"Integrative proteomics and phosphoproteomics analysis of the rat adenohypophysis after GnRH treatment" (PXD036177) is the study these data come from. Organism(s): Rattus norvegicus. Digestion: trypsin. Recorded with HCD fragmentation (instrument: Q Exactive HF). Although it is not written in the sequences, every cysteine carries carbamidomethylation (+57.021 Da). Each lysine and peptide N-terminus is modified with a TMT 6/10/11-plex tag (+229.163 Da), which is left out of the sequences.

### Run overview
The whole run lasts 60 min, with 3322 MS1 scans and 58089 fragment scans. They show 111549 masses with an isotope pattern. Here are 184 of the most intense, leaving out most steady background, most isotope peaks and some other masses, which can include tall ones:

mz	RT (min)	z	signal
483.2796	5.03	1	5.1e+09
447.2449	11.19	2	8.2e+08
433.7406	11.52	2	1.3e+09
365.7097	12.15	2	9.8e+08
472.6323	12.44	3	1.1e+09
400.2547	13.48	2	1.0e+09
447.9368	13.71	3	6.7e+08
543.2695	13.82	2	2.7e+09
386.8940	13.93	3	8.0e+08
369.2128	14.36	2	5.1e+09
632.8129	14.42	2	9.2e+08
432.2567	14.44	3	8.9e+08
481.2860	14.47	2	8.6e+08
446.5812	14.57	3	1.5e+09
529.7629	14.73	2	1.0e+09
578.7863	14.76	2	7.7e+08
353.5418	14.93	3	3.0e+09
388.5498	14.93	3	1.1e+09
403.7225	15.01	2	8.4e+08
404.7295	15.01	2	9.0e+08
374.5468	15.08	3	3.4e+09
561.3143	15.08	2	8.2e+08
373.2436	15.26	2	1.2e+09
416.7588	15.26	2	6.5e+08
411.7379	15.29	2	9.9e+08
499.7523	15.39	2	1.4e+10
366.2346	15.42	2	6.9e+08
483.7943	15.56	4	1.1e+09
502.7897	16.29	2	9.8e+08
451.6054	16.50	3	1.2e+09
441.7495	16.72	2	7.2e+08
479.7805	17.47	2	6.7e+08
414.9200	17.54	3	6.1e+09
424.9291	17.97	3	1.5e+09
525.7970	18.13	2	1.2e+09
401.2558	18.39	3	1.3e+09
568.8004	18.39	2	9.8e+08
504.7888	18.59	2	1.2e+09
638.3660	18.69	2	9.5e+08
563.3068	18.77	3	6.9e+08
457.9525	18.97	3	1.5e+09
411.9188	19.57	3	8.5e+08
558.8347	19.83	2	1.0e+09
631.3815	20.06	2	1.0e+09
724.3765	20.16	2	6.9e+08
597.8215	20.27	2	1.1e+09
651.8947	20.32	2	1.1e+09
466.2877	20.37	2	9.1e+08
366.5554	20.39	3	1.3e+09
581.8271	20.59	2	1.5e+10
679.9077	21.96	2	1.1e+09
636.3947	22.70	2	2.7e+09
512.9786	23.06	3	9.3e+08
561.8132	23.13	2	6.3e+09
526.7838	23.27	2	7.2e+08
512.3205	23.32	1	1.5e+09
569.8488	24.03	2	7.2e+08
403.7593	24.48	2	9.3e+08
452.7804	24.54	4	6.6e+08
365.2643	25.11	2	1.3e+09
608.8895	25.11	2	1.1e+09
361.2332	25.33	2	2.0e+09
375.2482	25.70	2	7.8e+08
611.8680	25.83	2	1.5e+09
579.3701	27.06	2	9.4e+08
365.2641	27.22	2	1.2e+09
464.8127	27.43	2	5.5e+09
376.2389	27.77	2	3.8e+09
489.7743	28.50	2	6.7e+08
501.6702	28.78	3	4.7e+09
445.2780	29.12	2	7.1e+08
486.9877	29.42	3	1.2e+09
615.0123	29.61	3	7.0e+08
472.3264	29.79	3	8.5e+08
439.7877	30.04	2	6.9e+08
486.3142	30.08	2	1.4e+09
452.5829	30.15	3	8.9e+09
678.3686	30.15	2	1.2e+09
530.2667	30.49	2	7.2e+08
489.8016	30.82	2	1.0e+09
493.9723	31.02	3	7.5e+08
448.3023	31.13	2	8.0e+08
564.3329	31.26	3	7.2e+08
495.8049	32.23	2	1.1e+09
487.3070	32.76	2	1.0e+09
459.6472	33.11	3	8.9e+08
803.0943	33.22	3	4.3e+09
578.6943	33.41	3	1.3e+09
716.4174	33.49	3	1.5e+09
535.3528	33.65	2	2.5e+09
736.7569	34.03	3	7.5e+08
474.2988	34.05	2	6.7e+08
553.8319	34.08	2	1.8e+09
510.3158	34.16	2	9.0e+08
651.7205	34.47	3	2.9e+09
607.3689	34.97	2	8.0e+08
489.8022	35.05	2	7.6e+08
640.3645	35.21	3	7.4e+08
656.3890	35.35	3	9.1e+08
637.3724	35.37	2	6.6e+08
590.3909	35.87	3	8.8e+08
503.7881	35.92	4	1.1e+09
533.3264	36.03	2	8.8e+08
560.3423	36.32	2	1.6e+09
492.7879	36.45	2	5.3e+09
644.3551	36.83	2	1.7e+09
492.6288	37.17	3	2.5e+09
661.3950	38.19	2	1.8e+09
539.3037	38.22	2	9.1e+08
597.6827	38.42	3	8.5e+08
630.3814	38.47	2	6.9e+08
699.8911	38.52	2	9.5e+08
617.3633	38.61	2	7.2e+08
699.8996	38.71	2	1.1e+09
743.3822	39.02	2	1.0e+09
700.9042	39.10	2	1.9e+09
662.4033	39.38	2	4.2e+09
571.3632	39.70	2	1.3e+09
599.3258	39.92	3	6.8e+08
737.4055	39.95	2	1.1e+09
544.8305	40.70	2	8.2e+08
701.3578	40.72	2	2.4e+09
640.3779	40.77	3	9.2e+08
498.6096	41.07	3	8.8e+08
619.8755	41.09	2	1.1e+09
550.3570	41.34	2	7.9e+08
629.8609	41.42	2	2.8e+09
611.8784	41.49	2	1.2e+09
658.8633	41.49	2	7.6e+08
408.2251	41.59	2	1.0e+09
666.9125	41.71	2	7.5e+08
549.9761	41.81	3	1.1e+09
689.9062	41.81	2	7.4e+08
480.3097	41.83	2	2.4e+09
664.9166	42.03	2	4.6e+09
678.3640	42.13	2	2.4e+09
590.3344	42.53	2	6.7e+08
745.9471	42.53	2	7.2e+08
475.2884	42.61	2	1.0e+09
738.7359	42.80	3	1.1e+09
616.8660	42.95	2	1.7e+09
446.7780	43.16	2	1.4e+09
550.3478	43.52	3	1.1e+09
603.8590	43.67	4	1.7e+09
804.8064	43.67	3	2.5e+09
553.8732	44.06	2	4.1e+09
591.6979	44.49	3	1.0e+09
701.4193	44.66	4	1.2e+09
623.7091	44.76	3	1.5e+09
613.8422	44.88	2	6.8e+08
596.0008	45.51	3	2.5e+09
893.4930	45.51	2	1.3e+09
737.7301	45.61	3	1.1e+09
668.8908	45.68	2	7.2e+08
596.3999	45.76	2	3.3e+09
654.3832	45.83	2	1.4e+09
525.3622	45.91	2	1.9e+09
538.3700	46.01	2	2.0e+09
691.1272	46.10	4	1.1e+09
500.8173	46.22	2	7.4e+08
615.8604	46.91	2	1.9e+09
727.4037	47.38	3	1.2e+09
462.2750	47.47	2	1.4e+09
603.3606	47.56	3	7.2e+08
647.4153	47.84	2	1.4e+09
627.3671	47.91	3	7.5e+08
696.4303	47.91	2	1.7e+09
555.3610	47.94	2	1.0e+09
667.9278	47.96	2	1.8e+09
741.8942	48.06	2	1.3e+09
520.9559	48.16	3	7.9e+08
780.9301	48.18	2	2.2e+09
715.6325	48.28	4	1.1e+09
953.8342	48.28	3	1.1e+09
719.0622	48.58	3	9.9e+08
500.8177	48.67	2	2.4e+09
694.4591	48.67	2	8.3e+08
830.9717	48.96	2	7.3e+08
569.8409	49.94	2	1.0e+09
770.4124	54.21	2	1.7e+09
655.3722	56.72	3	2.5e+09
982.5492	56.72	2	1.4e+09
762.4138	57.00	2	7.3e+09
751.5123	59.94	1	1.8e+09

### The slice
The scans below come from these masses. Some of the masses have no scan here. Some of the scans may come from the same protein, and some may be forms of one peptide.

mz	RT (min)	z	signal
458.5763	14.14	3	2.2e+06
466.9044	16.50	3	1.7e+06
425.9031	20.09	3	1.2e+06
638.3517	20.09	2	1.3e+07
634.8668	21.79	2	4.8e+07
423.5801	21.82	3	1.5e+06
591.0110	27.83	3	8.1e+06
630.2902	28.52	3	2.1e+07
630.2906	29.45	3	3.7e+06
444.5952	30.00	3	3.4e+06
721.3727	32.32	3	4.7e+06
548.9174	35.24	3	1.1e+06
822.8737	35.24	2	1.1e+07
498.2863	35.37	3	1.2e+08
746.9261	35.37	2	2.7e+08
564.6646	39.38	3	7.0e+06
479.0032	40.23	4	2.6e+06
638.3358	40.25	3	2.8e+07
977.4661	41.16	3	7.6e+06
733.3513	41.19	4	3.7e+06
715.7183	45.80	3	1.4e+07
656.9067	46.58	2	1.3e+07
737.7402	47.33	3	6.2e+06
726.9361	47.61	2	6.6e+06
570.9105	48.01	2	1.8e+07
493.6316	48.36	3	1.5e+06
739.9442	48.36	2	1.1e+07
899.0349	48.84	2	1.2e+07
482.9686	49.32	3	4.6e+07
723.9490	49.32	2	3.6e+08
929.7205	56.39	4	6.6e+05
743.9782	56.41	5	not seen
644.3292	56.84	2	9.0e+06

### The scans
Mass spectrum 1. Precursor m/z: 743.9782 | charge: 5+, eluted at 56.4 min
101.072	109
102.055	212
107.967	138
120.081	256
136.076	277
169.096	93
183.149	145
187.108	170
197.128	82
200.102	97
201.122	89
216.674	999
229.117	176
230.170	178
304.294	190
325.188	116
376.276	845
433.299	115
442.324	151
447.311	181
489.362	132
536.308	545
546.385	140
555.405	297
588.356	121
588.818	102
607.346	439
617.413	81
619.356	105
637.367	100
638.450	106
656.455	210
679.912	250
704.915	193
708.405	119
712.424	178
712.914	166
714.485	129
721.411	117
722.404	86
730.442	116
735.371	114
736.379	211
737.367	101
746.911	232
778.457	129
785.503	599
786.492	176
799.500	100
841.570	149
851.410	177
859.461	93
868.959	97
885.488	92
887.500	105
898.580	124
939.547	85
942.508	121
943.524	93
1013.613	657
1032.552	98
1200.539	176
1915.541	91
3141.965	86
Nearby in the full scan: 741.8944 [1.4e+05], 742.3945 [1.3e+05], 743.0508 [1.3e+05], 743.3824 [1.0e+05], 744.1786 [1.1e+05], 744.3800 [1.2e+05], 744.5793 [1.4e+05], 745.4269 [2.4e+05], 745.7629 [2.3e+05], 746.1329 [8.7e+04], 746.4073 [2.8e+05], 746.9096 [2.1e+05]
Peak identities: {"376.276": "y1", "536.308": "y2", "607.346": "y3", "736.379": "y4", "851.410": "y5", "1200.539": "y8", "442.324": "b2", "555.405": "b3", "656.455": "b4", "785.503": "b5", "898.580": "b6", "1013.613": "b7", "638.450": "b4-H2O", "325.188": "int(PIN)", "637.367": "int(PINALQ)", "101.072": "immonium Q", "102.055": "immonium E", "136.076": "immonium Y", "230.170": "tag ion"}
Matches:
- VIITEIDPINALQAAM(ox)EGYEVTTM(ox)DEACK, 90%
From: Adenosylhomocysteinase (Ahcy, P10760)

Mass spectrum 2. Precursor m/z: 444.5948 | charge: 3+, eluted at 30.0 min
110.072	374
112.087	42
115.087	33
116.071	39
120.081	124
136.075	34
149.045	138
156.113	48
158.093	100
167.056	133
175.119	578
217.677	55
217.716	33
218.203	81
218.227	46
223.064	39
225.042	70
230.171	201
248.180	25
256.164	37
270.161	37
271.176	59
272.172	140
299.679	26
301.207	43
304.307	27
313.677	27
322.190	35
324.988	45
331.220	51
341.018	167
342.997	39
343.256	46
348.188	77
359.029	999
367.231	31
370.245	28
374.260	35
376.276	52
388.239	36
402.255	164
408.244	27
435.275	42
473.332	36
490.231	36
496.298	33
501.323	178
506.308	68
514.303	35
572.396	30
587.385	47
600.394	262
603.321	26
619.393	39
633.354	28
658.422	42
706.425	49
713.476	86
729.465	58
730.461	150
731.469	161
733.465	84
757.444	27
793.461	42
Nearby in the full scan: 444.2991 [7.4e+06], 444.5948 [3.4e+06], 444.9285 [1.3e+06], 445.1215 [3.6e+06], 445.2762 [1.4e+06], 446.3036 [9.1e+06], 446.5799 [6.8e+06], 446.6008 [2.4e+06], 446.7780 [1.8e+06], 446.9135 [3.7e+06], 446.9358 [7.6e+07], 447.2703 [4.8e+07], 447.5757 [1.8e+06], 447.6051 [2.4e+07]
Peak identities: {"175.119": "y1", "322.190": "y2", "435.275": "y3", "506.308": "y4", "619.393": "y5", "706.425": "y6", "793.461": "y7", "331.220": "b1", "402.255": "b2", "270.161": "b3^2+", "313.677": "b4^2+", "158.093": "y1-NH3", "348.188": "b5-H2O^2+", "374.260": "a2", "110.072": "immonium H", "112.087": "immonium R-NH3", "120.081": "immonium F", "230.171": "tag ion"}
Matches:
- TAHSSLALFR, 99%
From: SPRY domain-containing protein 4 (Spryd4, Q4FZT8)

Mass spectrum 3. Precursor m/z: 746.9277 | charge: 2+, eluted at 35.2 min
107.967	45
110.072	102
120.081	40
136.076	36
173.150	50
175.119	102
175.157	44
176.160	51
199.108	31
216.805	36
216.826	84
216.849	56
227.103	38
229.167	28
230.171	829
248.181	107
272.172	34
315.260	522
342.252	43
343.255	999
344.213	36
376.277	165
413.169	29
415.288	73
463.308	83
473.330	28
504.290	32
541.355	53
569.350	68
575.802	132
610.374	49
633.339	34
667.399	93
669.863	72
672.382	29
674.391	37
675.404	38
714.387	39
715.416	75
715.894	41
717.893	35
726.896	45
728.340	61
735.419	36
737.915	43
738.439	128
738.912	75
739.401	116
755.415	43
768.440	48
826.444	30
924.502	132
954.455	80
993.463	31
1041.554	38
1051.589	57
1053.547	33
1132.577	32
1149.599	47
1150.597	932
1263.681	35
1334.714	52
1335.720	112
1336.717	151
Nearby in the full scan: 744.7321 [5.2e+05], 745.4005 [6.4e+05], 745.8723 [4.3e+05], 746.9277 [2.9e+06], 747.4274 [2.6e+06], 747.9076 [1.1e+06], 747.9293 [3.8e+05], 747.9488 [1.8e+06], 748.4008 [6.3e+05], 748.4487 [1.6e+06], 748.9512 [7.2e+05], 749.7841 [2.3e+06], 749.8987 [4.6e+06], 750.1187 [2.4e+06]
Peak identities: {"376.277": "y1", "463.308": "y2", "610.374": "y3", "667.399": "y4", "738.439": "y5", "924.502": "y7", "1053.547": "y8", "1150.597": "y9", "575.802": "y9^2+", "343.255": "b1", "569.350": "b3", "755.415": "b5", "1132.577": "y9-H2O", "315.260": "a1", "541.355": "a3", "737.915": "p-H2O^2+", "199.108": "int(PE-CO)", "227.103": "int(PE)", "413.169": "int(PEGE)", "120.081": "immonium F", "230.171": "tag ion"}
Matches:
- IPEGEAGFSK, 99%
From: Endosome-lysosome associated apoptosis and autophagy regulator 1 (Elapor1, F1MAB2)

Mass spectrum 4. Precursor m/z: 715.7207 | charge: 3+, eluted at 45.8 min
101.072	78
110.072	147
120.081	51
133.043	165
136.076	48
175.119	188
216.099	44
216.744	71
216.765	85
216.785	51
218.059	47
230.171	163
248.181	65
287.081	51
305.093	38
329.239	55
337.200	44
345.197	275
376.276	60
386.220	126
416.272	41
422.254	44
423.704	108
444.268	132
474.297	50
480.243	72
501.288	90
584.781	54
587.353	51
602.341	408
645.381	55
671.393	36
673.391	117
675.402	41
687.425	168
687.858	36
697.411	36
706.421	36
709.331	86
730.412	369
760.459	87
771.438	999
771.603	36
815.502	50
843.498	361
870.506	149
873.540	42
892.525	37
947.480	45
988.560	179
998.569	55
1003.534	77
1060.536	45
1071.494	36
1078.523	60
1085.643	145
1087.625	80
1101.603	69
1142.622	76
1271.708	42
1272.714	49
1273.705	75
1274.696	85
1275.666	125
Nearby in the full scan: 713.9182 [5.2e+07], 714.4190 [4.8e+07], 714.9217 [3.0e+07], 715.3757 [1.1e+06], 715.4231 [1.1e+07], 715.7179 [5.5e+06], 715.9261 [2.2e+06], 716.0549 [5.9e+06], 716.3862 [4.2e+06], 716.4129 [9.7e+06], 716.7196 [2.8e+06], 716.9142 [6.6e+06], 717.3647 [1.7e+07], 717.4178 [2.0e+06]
Peak identities: {"175.119": "y1", "587.353": "y5", "771.438": "y7", "386.220": "y7^2+", "870.506": "y8", "998.569": "y9", "1142.622": "y11", "474.297": "b2", "673.391": "b4", "730.412": "b5", "843.498": "b6", "1003.534": "b7", "1060.536": "b8", "815.502": "a6", "216.099": "int(SQ)", "218.059": "int(CG)", "287.081": "int(CGS-H2O)", "305.093": "int(CGS)", "101.072": "immonium Q", "133.043": "immonium C(cam)", "230.171": "tag ion"}
Matches:
- MLQAGLCGSQVPSGEILR, 99%
From: Elongator complex protein 1 (Elp1, Q8VHU4)

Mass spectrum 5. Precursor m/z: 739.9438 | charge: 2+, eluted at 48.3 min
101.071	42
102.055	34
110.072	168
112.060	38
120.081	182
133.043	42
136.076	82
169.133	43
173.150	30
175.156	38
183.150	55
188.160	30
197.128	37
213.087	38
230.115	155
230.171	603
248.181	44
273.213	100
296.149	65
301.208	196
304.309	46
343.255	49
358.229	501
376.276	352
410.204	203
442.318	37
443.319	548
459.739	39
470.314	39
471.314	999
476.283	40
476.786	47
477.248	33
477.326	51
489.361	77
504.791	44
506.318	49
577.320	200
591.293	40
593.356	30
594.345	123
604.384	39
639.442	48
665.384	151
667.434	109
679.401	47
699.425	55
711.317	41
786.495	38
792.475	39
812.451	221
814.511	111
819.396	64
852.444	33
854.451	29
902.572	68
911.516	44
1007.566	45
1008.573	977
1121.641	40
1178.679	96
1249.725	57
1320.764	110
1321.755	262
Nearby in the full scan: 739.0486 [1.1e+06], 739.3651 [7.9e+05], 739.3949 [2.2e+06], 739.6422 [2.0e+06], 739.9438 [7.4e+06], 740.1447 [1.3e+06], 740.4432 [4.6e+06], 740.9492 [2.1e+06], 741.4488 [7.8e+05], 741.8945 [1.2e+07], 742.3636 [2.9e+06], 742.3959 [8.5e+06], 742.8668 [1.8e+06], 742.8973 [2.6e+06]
Peak identities: {"376.276": "y1", "594.345": "y2", "665.384": "y3", "812.451": "y4", "911.516": "y5", "1008.573": "y6", "504.791": "y6^2+", "1178.679": "y8", "301.208": "b1", "358.229": "b2", "471.314": "b3", "667.434": "b5", "814.511": "b6", "577.320": "y2-NH3", "273.213": "a1", "443.319": "a3", "639.442": "a5", "169.133": "int(PV-CO)", "197.128": "int(PV)", "120.081": "immonium F", "230.171": "tag ion"}
Matches:
- AGIPVFAW(diox)K, 90%
From: Adenosylhomocysteinase (Ahcy, P10760)

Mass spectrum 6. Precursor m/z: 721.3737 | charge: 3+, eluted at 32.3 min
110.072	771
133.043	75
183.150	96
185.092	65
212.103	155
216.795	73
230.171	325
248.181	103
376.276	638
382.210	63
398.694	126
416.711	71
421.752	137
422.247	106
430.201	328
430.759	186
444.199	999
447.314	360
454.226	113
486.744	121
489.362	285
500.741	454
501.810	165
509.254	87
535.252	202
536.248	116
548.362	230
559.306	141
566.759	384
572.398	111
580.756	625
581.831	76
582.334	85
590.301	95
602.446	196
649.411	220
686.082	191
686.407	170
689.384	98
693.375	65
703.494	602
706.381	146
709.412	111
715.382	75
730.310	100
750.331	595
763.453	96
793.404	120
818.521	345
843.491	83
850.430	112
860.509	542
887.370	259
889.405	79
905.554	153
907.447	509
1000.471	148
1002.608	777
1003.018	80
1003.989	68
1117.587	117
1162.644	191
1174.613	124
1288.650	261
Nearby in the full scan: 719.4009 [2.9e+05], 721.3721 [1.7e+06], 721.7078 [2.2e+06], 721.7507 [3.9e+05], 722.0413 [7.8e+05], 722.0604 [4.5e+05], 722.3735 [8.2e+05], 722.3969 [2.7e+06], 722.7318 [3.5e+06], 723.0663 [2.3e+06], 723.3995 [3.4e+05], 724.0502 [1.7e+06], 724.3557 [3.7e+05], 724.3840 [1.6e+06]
Peak identities: {"376.276": "y1", "489.362": "y2", "602.446": "y3", "703.494": "y4", "818.521": "y5", "905.554": "y6", "1002.608": "y7", "501.810": "y7^2+", "1162.644": "y8", "590.301": "b4", "750.331": "b5", "444.199": "b6^2+", "1000.471": "b7", "500.741": "b7^2+", "580.756": "b8^2+", "730.310": "b11^2+", "185.092": "int(PS)", "110.072": "immonium H", "133.043": "immonium C(cam)", "230.171": "tag ion"}
Matches:
- DSGTCHLCPSN(deam)TILK, 99%
From: Endosome-lysosome associated apoptosis and autophagy regulator 1 (Elapor1, F1MAB2)

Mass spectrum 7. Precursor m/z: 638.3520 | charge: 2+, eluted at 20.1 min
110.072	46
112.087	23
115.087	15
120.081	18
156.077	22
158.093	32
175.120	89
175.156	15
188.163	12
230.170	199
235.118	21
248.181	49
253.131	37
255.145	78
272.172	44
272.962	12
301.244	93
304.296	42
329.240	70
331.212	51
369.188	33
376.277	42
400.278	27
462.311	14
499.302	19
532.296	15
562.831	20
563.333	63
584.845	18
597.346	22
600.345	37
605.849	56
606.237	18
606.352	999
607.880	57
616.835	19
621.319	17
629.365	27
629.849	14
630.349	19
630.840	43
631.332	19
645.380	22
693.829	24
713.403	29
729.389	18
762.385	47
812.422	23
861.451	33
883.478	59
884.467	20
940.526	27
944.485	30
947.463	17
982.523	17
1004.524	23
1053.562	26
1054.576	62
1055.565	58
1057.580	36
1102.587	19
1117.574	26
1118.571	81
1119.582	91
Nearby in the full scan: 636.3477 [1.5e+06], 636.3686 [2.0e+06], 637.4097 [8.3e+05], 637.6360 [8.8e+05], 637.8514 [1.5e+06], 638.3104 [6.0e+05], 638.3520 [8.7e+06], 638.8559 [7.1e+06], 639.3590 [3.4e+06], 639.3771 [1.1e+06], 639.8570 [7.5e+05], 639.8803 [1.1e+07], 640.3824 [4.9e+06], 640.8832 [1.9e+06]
Peak identities: {"175.120": "y1", "272.172": "y2", "499.302": "y4", "600.345": "y5", "729.389": "y6", "947.463": "y8", "329.240": "b1", "400.278": "b2", "1004.524": "b7", "158.093": "y1-NH3", "255.145": "y2-NH3", "369.188": "y3-NH3", "812.422": "y7-CH4SO", "713.403": "b5-CH4SO", "940.526": "b7-CH4SO", "301.244": "a1", "606.352": "p-CH4SO^2+", "112.087": "immonium R-NH3", "230.170": "tag ion"}
Matches:
- VAM(ox)ETINPR, 99%
From: Elongator complex protein 1 (Elp1, Q8VHU4)

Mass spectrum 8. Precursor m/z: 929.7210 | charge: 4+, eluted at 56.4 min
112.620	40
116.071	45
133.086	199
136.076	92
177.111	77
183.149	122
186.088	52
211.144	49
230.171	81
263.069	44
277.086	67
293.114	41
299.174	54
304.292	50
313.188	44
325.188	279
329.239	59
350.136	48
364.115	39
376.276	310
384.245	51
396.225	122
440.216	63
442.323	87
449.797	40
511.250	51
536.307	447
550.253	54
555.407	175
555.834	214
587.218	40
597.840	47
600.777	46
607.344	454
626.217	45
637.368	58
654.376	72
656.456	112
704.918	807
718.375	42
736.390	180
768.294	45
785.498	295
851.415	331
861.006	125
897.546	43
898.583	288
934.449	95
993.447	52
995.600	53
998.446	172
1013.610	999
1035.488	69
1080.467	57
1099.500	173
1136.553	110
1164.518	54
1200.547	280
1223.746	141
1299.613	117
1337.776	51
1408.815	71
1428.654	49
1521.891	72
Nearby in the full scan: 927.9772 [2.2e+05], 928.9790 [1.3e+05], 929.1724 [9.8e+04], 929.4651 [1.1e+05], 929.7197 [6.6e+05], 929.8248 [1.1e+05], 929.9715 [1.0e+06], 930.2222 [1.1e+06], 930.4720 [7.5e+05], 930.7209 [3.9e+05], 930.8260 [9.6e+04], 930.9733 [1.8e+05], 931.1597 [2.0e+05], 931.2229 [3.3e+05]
Same neutral mass as scan 1, at another charge and at about the same time. The peaks in common include that scan's b6, b7, y1, y2, y3, y4, y5 and y8.
Peak identities: {"376.276": "y1", "536.307": "y2", "607.344": "y3", "736.390": "y4", "851.415": "y5", "998.446": "y6", "1099.500": "y7", "550.253": "y7^2+", "1200.547": "y8", "600.777": "y8^2+", "1299.613": "y9", "1428.654": "y10", "329.239": "b1", "442.323": "b2", "555.407": "b3", "656.456": "b4", "785.498": "b5", "898.583": "b6", "1013.610": "b7", "1223.746": "b9", "1408.815": "b11", "718.375": "y4-H2O", "934.449": "y6-CH4SO", "1136.553": "y8-CH4SO", "995.600": "b7-H2O", "183.149": "int(PI-CO)", "186.088": "int(NA)", "211.144": "int(PI)", "263.069": "int(M(ox)D)", "277.086": "int(M(ox)E)", "293.114": "int(YE)", "299.174": "int(INA)", "313.188": "int(ALQ)", "325.188": "int(PIN)", "350.136": "int(EGY)", "364.115": "int(TM(ox)D)", "396.225": "int(PINA)", "440.216": "int(DPIN)", "637.368": "int(PINALQ)", "136.076": "immonium Y", "230.171": "tag ion"}
Matches:
- VIITEIDPINALQAAM(ox)EGYEVTTM(ox)DEACK, 99%
From: Adenosylhomocysteinase (Ahcy, P10760)

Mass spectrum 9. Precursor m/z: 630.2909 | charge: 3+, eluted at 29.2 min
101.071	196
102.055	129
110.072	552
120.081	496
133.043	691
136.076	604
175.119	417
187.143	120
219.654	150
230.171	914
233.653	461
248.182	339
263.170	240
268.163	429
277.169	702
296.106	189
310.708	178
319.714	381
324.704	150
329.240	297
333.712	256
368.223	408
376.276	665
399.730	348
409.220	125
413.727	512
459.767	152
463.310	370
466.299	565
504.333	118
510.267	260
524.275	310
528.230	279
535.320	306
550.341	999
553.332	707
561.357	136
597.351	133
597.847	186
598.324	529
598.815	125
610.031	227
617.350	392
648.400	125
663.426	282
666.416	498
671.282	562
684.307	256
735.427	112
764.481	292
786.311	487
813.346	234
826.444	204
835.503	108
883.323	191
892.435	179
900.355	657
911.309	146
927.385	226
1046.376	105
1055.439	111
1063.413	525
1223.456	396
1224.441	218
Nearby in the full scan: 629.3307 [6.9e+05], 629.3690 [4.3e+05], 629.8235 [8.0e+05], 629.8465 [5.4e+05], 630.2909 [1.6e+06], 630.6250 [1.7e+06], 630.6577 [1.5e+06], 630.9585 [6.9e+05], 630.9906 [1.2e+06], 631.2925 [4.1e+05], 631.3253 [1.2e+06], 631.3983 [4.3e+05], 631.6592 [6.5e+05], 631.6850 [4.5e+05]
Peak identities: none made
Matches: not identified

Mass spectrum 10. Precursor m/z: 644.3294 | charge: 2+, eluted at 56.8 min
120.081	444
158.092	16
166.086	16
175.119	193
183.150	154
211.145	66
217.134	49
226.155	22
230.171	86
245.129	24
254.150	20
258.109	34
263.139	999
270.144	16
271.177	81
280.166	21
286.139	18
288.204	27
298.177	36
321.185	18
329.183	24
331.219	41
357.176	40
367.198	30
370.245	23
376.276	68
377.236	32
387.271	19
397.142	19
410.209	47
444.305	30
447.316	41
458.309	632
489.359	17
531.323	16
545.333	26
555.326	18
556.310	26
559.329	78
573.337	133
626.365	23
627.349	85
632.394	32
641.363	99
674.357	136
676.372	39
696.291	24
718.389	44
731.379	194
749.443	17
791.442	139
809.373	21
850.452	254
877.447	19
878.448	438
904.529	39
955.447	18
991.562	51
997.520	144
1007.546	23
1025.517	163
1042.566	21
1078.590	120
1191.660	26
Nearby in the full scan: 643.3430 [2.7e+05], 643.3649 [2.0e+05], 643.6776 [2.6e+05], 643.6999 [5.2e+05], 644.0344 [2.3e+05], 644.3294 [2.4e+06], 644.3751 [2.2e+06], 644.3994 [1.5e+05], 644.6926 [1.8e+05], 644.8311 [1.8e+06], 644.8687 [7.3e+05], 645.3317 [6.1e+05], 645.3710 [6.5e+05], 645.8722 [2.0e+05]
Peak identities: {"166.086": "y1", "263.139": "y2", "410.209": "y3", "331.219": "b1", "444.305": "b2", "559.329": "b3", "674.357": "b4", "731.379": "b5", "878.448": "b6", "1025.517": "b7", "245.129": "y2-H2O", "850.452": "a6", "997.520": "a7", "120.081": "immonium F", "230.171": "tag ion"}
Matches:
- TLDDGFFPF, 99%
From: YLP motif-containing protein 1 (Ylpm1, A0A0G2JYQ3)

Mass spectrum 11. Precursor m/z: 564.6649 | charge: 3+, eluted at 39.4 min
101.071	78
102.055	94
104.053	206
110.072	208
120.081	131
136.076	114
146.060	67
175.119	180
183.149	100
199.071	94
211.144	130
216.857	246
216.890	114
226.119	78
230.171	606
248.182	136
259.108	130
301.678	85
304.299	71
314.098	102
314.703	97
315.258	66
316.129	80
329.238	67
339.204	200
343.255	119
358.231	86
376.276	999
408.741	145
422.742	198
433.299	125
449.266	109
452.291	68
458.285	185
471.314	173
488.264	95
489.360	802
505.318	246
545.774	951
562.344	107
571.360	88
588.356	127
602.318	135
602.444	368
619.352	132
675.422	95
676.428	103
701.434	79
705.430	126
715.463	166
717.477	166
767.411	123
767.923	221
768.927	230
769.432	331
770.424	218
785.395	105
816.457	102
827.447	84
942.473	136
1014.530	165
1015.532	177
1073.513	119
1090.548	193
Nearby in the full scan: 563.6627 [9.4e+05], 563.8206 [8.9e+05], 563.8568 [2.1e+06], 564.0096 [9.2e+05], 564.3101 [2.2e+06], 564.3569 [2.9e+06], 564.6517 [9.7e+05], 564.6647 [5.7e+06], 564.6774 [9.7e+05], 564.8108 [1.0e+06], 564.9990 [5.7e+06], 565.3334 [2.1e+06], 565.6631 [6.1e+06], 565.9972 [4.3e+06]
Peak identities: {"376.276": "y1", "489.360": "y2", "602.444": "y3", "717.477": "y4", "314.703": "b3^2+", "422.742": "b5^2+", "488.264": "b6^2+", "1090.548": "b7", "545.774": "b7^2+", "602.318": "b8^2+", "827.447": "b5-NH3", "1073.513": "b7-NH3", "102.055": "immonium E", "104.053": "immonium M", "230.171": "tag ion"}
Matches:
- RLESEMDILK, 99%
From: RAB11-binding protein RELCH (Relch, A0A8I5ZRA1)

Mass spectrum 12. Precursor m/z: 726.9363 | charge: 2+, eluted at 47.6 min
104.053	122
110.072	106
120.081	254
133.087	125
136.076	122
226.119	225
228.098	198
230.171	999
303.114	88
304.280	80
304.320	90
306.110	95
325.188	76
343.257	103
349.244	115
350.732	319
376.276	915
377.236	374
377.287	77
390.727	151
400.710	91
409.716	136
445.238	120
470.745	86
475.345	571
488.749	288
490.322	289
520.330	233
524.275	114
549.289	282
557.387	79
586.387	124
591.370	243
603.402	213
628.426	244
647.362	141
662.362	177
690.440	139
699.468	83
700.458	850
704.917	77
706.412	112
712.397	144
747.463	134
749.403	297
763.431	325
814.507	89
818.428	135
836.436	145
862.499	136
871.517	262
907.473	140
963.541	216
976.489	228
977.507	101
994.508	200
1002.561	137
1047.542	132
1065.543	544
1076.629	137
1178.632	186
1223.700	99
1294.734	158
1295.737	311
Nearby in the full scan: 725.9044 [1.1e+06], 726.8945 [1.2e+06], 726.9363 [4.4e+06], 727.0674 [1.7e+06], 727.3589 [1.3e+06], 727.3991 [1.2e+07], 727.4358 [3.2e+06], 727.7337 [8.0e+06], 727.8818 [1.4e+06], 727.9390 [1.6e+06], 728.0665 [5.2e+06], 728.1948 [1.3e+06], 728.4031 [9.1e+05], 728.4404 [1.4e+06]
Peak identities: {"376.276": "y1", "520.330": "y3", "706.412": "y4", "763.431": "y5", "862.499": "y6", "963.541": "y7", "1076.629": "y8", "377.236": "b1", "490.322": "b2", "591.370": "b3", "690.440": "b4", "747.463": "b5", "349.244": "a1", "120.081": "immonium F", "230.171": "tag ion"}
Matches:
- FITVGWGSK, 99%
From: Elongator complex protein 1 (Elp1, Q8VHU4)
Probable co-eluting peptide: FGDLSSASAIMGNPQVK (3+, m/z 727.40): y2 475.345, b3 549.289, y3 603.402, y4 700.458, b5 749.403, b6 836.436, y6 871.517, b7 907.473, b8 994.508, y7 1002.561, b9 1065.543, b10 1178.632

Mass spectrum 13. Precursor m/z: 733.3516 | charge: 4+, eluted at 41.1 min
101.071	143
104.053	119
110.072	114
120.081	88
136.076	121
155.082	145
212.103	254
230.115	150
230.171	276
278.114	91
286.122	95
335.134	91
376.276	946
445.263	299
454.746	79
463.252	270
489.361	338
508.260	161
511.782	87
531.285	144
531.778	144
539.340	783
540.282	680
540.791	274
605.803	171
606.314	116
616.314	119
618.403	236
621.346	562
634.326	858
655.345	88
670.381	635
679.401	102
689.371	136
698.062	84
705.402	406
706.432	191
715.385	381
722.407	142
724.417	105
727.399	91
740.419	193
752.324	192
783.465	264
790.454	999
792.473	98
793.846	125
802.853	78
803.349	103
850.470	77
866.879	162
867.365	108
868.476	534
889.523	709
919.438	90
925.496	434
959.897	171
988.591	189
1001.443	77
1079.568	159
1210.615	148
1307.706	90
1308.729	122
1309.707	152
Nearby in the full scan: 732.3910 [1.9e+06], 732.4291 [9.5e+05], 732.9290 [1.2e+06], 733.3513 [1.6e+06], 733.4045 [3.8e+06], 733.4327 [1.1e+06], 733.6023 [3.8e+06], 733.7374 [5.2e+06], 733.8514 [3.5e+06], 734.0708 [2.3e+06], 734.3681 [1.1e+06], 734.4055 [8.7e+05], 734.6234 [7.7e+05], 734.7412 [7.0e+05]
Peak identities: {"376.276": "y1", "539.340": "y2", "670.381": "y3", "783.465": "y4", "508.260": "b2", "919.438": "b5", "752.324": "b10^2+", "802.853": "b11^2+", "866.879": "b12^2+", "793.846": "b11-H2O^2+", "101.071": "immonium Q", "104.053": "immonium M", "110.072": "immonium H", "120.081": "immonium F", "136.076": "immonium Y", "230.171": "tag ion", "803.349": "b11^2+ iso1"}
Matches:
- DYFYTHTACDTQGETQLMYK, 99%
From: a variant or close relative of Endosome-lysosome associated apoptosis and autophagy regulator 1 (Elapor1, F1MAB2)

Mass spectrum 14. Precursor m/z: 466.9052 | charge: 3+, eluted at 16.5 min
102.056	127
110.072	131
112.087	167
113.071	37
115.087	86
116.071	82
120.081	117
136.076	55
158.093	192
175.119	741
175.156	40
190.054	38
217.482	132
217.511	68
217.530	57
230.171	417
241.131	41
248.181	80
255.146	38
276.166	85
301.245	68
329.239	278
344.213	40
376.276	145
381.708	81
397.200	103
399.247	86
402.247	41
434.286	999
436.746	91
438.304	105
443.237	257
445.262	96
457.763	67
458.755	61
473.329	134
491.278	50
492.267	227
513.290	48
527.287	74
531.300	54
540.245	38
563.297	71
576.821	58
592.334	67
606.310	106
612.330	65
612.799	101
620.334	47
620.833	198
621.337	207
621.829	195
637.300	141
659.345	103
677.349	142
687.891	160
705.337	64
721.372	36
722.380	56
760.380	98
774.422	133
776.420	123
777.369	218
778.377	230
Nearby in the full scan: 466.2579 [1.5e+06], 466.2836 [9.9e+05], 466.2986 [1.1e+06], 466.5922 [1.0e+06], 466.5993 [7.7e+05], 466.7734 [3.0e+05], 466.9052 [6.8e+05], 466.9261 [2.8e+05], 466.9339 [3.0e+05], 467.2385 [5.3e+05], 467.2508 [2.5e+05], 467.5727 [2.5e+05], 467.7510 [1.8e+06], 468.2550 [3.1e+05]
Peak identities: {"175.119": "y1", "540.245": "y4", "637.300": "y5", "397.200": "y6^2+", "344.213": "b2", "491.278": "b3", "606.310": "b4", "381.708": "b5^2+", "612.799": "b9^2+", "158.093": "y1-NH3", "112.087": "immonium R-NH3", "120.081": "immonium F", "136.076": "immonium Y", "230.171": "tag ion"}
Matches:
- GGFDRPSYDR, 99%
From: YLP motif-containing protein 1 (Ylpm1, A0A0G2JYQ3)

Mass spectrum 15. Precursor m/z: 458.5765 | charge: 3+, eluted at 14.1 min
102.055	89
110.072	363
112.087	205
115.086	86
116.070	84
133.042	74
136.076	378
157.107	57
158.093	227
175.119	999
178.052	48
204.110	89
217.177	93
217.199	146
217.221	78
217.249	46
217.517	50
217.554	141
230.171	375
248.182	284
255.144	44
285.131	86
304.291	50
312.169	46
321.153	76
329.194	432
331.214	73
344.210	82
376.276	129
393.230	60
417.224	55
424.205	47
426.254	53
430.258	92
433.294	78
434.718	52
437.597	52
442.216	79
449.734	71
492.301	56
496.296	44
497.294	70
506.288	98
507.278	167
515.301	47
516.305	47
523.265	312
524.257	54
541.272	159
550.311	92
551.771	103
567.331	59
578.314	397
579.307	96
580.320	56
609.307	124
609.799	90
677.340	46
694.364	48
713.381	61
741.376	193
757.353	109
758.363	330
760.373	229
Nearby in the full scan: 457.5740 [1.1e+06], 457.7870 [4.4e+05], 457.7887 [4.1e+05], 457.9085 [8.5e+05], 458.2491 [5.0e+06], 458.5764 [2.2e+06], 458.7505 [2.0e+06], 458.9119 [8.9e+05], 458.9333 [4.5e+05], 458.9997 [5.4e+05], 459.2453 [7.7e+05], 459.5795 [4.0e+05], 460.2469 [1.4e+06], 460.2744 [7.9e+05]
Peak identities: {"175.119": "y1", "329.194": "y3", "541.272": "y5", "434.718": "y8^2+", "506.288": "b2", "677.340": "b4", "417.224": "b5^2+", "523.265": "b7^2+", "551.771": "b8^2+", "157.107": "y1-H2O", "158.093": "y1-NH3", "255.144": "y2-NH3", "312.169": "y3-NH3", "102.055": "immonium E", "112.087": "immonium R-NH3", "230.171": "tag ion"}
Matches:
- FEGNRPDGPR, 98%
From: YLP motif-containing protein 1 (Ylpm1, A0A0G2JYQ3)

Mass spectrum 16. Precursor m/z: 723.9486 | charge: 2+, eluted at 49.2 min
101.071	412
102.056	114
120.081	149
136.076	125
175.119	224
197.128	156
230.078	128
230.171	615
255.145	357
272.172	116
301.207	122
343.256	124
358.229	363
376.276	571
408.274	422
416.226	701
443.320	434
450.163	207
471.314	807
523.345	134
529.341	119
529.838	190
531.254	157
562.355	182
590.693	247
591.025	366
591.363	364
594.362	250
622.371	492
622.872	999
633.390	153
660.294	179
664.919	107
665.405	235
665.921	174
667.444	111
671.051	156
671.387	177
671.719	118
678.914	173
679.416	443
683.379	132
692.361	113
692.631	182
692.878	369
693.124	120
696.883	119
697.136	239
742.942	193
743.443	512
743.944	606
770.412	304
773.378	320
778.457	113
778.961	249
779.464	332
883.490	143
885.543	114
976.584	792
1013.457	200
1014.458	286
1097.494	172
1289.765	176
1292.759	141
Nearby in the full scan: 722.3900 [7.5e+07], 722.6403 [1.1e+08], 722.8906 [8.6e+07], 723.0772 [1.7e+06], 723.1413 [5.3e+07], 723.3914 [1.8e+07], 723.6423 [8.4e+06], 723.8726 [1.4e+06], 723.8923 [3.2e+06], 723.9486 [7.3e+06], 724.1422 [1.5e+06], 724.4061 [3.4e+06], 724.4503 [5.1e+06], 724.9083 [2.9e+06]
Compared with scan 5, this peptide measures about 31.99 Da lighter. The peaks in common include that scan's b1, b2, b3, b5 and y1. Shifted by that mass: that scan's y2 to 562.355, y3 to 633.390, y6 to 976.584.
Peak identities: {"376.276": "y1", "562.355": "y2", "633.390": "y3", "976.584": "y6", "301.207": "b1", "358.229": "b2", "471.314": "b3", "667.444": "b5", "885.543": "b7", "443.320": "a3", "120.081": "immonium F", "230.171": "tag ion"}
Matches:
- AGIPVFAWK, 99%
From: Adenosylhomocysteinase (Ahcy, P10760)

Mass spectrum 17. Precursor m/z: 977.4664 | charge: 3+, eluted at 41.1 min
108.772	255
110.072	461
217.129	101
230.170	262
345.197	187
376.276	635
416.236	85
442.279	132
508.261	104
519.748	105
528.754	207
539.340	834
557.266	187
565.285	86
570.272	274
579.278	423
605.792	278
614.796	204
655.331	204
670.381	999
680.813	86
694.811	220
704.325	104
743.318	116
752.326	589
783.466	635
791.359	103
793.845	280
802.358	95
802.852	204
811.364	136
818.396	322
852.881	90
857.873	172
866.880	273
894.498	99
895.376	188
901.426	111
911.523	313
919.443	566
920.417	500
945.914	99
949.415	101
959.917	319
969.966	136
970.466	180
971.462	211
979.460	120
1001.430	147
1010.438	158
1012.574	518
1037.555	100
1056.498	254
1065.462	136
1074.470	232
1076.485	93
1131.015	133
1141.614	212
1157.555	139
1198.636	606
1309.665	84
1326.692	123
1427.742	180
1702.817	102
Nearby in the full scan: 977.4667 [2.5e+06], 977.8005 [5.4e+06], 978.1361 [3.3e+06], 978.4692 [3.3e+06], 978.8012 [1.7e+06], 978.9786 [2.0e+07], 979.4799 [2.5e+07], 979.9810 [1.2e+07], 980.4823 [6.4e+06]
Same neutral mass as scan 13, in a different charge state and at about the same time. Shared peaks include scan 13's b5, b10^2+, b11^2+, b12^2+, y1, y2, y3 and y4.
Peak identities: {"376.276": "y1", "539.340": "y2", "670.381": "y3", "783.466": "y4", "911.523": "y5", "1012.574": "y6", "1141.614": "y7", "1198.636": "y8", "1326.692": "y9", "1427.742": "y10", "1702.817": "y12", "345.197": "b1", "508.261": "b2", "655.331": "b3", "818.396": "b4", "919.443": "b5", "1056.498": "b6", "528.754": "b6^2+", "1157.555": "b7", "579.278": "b7^2+", "614.796": "b8^2+", "694.811": "b9^2+", "752.326": "b10^2+", "802.852": "b11^2+", "866.880": "b12^2+", "959.917": "b14^2+", "1010.438": "b15^2+", "1074.470": "b16^2+", "1131.015": "b17^2+", "894.498": "y5-NH3", "1309.665": "y9-NH3", "901.426": "b5-H2O", "519.748": "b6-H2O^2+", "570.272": "b7-H2O^2+", "605.792": "b8-H2O^2+", "743.318": "b10-H2O^2+", "793.845": "b11-H2O^2+", "857.873": "b12-H2O^2+", "1001.430": "b15-H2O^2+", "1065.462": "b16-H2O^2+", "971.462": "p-H2O^3+", "110.072": "immonium H", "230.170": "tag ion"}
Matches:
- DYFYTHTACDTQGETQLMYK, 99%
From: a variant or close relative of Endosome-lysosome associated apoptosis and autophagy regulator 1 (Elapor1, F1MAB2)

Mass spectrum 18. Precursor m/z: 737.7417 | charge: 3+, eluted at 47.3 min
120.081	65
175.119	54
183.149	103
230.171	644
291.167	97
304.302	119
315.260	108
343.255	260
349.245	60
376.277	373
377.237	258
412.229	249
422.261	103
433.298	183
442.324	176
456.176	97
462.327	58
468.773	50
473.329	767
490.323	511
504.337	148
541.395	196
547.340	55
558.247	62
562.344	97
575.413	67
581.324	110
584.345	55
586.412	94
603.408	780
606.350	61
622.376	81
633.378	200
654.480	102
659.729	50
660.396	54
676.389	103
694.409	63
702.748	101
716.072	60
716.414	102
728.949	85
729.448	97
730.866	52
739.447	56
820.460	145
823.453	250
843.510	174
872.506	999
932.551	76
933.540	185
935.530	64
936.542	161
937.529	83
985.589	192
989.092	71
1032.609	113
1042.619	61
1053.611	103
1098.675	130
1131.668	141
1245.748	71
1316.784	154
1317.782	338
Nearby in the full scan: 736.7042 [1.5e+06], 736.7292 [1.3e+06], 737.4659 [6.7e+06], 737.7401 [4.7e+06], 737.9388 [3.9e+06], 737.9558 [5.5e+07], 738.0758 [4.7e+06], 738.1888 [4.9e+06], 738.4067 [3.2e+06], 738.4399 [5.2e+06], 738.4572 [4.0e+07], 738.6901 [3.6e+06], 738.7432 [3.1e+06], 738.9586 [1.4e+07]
Peak identities: {"376.277": "y1", "473.329": "y2", "586.412": "y3", "935.530": "y6", "581.324": "b3", "291.167": "b3^2+", "694.409": "b4", "823.453": "b5", "412.229": "b5^2+", "936.542": "b6", "468.773": "b6^2+", "730.866": "b12-H2O^2+", "456.176": "int(PDGAD)", "120.081": "immonium F", "230.171": "tag ion"}
Matches:
- DVHLEIPDGADSFIPK, 99%
From: RAB11-binding protein RELCH (Relch, A0A8I5ZRA1)
Probable co-eluting peptide: FLLPVNEGK (2+, m/z 737.96): y2 433.298, b2 490.323, y3 562.344, b3 603.408, y4 676.389, y6 872.506, y7 985.589, b7 1042.619, y8 1098.675

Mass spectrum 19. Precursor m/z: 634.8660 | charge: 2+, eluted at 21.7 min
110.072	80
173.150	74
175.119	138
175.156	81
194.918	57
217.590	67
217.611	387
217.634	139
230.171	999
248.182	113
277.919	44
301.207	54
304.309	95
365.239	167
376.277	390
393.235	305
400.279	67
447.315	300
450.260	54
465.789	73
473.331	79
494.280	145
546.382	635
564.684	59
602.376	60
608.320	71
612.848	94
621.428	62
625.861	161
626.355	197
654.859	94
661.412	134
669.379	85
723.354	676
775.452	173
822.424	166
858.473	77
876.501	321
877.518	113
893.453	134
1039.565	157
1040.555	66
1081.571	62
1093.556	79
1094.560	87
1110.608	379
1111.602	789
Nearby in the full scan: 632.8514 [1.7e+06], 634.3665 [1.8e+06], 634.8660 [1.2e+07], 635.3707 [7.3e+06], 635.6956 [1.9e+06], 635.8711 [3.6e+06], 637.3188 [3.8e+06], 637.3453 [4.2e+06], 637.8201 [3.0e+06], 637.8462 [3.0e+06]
Peak identities: {"376.277": "y1", "447.315": "y2", "546.382": "y3", "661.412": "y4", "775.452": "y5", "876.501": "y6", "393.235": "b1", "494.280": "b2", "608.320": "b3", "723.354": "b4", "822.424": "b5", "893.453": "b6", "365.239": "a1", "625.861": "p-H2O^2+", "626.355": "p-NH3^2+", "230.171": "tag ion"}
Matches:
- YTNDVAK, 99%
From: Endosome-lysosome associated apoptosis and autophagy regulator 1 (Elapor1, F1MAB2)

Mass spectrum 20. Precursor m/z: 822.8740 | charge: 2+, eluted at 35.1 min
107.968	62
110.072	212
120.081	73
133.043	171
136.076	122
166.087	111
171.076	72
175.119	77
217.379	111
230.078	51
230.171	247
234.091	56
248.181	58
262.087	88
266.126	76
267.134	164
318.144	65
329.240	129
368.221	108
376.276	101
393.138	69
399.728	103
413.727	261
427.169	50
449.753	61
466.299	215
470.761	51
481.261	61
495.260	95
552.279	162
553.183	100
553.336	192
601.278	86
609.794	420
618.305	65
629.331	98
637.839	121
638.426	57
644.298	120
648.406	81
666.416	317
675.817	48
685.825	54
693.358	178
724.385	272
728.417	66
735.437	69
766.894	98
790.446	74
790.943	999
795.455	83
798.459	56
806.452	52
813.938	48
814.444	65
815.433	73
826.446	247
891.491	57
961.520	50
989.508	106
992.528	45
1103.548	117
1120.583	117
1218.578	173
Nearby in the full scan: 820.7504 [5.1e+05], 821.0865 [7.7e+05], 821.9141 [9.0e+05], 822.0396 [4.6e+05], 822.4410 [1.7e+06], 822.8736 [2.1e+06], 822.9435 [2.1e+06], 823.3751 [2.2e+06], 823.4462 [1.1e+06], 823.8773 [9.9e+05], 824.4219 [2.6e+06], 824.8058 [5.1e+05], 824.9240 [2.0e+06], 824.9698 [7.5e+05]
Peak identities: {"166.087": "y1", "267.134": "y2", "427.169": "y3", "329.240": "b1", "466.299": "b2", "553.336": "b3", "666.416": "b4", "826.446": "b5", "413.727": "b5^2+", "989.508": "b6", "495.260": "b6^2+", "1103.548": "b7", "552.279": "b7^2+", "1218.578": "b8", "609.794": "b8^2+", "648.406": "b4-H2O", "601.278": "b8-NH3^2+", "961.520": "a6", "230.078": "int(ND)", "234.091": "int(CT-CO)", "262.087": "int(CT)", "110.072": "immonium H", "120.081": "immonium F", "133.043": "immonium C(cam)", "136.076": "immonium Y", "230.171": "tag ion"}
Matches:
- VHSLCYNDCTF, 99%
From: Endosome-lysosome associated apoptosis and autophagy regulator 1 (Elapor1, F1MAB2)

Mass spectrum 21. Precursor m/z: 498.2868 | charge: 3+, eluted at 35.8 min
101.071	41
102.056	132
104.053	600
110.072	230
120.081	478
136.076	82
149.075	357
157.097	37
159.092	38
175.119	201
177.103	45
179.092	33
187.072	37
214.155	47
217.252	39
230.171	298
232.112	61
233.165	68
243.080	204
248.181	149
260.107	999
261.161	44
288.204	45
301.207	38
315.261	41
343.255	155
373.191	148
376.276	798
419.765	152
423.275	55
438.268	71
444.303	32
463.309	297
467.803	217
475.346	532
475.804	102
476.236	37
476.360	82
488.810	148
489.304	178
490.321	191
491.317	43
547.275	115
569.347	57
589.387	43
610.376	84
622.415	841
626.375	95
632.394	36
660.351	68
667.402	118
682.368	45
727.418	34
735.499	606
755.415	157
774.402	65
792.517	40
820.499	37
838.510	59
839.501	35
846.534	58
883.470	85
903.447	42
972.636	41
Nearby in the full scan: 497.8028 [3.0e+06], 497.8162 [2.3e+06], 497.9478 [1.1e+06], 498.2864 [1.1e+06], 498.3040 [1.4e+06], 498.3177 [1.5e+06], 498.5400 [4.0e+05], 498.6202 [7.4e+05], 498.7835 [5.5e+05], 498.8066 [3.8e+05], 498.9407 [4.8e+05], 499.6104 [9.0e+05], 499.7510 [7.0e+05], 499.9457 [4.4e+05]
Same neutral mass as scan 3, at another charge. Shared peaks include scan 3's b1, b3, b5, y1, y2, y3 and y4.
Peak identities: {"376.276": "y1", "463.309": "y2", "610.376": "y3", "667.402": "y4", "343.255": "b1", "569.347": "b3", "626.375": "b4", "755.415": "b5", "883.470": "b7", "315.261": "a1", "727.418": "a5", "102.056": "immonium E", "120.081": "immonium F", "230.171": "tag ion"}
Matches:
- IPEGEAGFSK, 99%
From: Endosome-lysosome associated apoptosis and autophagy regulator 1 (Elapor1, F1MAB2)

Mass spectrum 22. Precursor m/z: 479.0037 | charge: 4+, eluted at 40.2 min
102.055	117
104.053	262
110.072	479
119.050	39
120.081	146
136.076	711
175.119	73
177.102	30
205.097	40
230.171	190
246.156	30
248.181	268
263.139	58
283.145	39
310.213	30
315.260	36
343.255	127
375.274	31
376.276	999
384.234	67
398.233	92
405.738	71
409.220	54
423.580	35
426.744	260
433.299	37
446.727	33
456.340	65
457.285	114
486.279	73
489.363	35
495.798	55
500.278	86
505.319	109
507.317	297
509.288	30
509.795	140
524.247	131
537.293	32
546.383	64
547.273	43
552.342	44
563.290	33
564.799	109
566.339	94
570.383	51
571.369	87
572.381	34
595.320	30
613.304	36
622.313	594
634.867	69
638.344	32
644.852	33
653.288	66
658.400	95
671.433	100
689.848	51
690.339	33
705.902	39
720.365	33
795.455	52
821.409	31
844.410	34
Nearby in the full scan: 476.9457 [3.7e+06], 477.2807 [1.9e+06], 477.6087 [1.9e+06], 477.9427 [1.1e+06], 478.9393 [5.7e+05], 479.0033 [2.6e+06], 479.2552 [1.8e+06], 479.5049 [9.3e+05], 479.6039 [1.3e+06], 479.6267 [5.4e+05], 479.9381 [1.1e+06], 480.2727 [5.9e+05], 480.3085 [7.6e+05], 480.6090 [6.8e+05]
Peak identities: {"376.276": "y1", "507.317": "y2", "524.247": "y11^3+", "343.255": "b1", "571.369": "b3", "658.400": "b4", "795.455": "b5", "398.233": "b5^2+", "426.744": "b6^2+", "500.278": "b7^2+", "564.799": "b8^2+", "622.313": "b9^2+", "613.304": "b9-H2O^2+", "315.260": "a1", "177.102": "int(GF-CO)", "205.097": "int(GF)", "102.055": "immonium E", "104.053": "immonium M", "110.072": "immonium H", "120.081": "immonium F", "136.076": "immonium Y", "230.171": "tag ion"}
Matches:
- LVESHGFEDYMK, 99%
From: Fatty acid-binding protein 5 (Fabp5, P55053)

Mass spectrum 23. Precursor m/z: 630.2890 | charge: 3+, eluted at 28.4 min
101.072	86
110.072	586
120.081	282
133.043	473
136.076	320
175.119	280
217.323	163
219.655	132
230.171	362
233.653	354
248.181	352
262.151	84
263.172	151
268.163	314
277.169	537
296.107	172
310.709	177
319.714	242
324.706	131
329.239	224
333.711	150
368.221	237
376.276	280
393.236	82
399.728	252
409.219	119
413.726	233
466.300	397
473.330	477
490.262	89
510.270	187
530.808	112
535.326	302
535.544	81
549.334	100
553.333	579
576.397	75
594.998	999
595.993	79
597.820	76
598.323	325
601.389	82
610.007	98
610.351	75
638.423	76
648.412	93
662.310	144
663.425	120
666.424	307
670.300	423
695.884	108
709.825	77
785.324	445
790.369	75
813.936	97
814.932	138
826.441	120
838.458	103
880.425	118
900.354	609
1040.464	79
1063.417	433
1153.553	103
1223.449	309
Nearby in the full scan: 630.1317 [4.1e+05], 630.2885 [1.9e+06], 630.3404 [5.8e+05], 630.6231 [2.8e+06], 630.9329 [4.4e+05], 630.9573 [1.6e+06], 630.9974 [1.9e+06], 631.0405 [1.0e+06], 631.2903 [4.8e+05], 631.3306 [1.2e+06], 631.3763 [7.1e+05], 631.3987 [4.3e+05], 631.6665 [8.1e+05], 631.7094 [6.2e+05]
Against scan 20, this peptide measures about 244.11 Da heavier. Shared peaks include that scan's b1, b2, b3, b5 and b5^2+.
Peak identities: {"175.119": "y1", "262.151": "y2", "409.219": "y3", "510.270": "y4", "670.300": "y5", "785.324": "y6", "900.354": "y7", "1063.417": "y8", "1223.449": "y9", "329.239": "b1", "466.300": "b2", "233.653": "b2^2+", "553.333": "b3", "277.169": "b3^2+", "333.711": "b4^2+", "826.441": "b5", "413.726": "b5^2+", "268.163": "b3-H2O^2+", "324.706": "b4-H2O^2+", "110.072": "immonium H", "120.081": "immonium F", "133.043": "immonium C(cam)", "136.076": "immonium Y", "230.171": "tag ion"}
Matches:
- VHSLCYN(deam)DCTFSR, 99%
From: Endosome-lysosome associated apoptosis and autophagy regulator 1 (Elapor1, F1MAB2)

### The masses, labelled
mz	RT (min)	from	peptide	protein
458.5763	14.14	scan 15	FEGNRPDGPR	Ylpm1
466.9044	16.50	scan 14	GGFDRPSYDR	Ylpm1
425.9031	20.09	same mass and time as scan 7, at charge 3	VAM(ox)ETINPR	Elp1
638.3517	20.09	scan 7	VAM(ox)ETINPR	Elp1
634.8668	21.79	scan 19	YTNDVAK	Elapor1
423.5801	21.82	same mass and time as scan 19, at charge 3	YTNDVAK	Elapor1
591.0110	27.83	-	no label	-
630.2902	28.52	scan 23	VHSLCYN(deam)DCTFSR	Elapor1
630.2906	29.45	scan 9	no label	-
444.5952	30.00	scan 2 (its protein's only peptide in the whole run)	TAHSSLALFR	Spryd4 (rests on one peptide)
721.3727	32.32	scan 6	DSGTCHLCPSN(deam)TILK	Elapor1
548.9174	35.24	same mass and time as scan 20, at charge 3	VHSLCYNDCTF	Elapor1
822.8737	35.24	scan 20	VHSLCYNDCTF	Elapor1
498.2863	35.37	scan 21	IPEGEAGFSK	Elapor1
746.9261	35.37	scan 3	IPEGEAGFSK	Elapor1
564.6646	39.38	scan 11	RLESEMDILK	Relch
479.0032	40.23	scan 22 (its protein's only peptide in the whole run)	LVESHGFEDYMK	Fabp5 (rests on one peptide)
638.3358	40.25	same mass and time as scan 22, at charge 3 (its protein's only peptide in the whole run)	LVESHGFEDYMK	Fabp5 (rests on one peptide)
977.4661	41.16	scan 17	DYFYTHTACDTQGETQLMYK	a variant or close relative of Elapor1
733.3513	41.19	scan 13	DYFYTHTACDTQGETQLMYK	a variant or close relative of Elapor1
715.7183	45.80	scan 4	MLQAGLCGSQVPSGEILR	Elp1
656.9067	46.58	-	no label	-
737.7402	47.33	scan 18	DVHLEIPDGADSFIPK	Relch
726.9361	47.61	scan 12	FITVGWGSK	Elp1
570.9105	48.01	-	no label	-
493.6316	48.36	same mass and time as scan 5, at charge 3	AGIPVFAW(diox)K	Ahcy
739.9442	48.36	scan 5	AGIPVFAW(diox)K	Ahcy
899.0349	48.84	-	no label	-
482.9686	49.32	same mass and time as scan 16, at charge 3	AGIPVFAWK	Ahcy
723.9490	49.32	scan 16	AGIPVFAWK	Ahcy
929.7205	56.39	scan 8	VIITEIDPINALQAAM(ox)EGYEVTTM(ox)DEACK	Ahcy
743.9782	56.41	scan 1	VIITEIDPINALQAAM(ox)EGYEVTTM(ox)DEACK	Ahcy
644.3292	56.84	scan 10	TLDDGFFPF	Ylpm1

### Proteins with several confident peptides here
- Scans 1, 5, 8 and 16: 2 peptides of Adenosylhomocysteinase (Ahcy, P10760). These scans cover residues 95-103 and 239-267 of its 432 residues.
- Scans 3, 6, 13, 17, 19, 20, 21 and 23: 6 peptides of Endosome-lysosome associated apoptosis and autophagy regulator 1 (Elapor1, F1MAB2) or of its close relatives.
- Scans 4, 7 and 12: 3 peptides of Elongator complex protein 1 (Elp1, Q8VHU4). These scans cover residues 158-166, 671-688 and 824-832 of its 1331 residues.
- Scans 10, 14 and 15: 3 peptides of YLP motif-containing protein 1 (Ylpm1, A0A0G2JYQ3). These scans cover residues 766-775, 1744-1753 and 1905-1913 of its 2131 residues.
- Scans 11 and 18: 2 peptides of RAB11-binding protein RELCH (Relch, A0A8I5ZRA1). These scans cover residues 382-391 and 437-452 of its 1226 residues.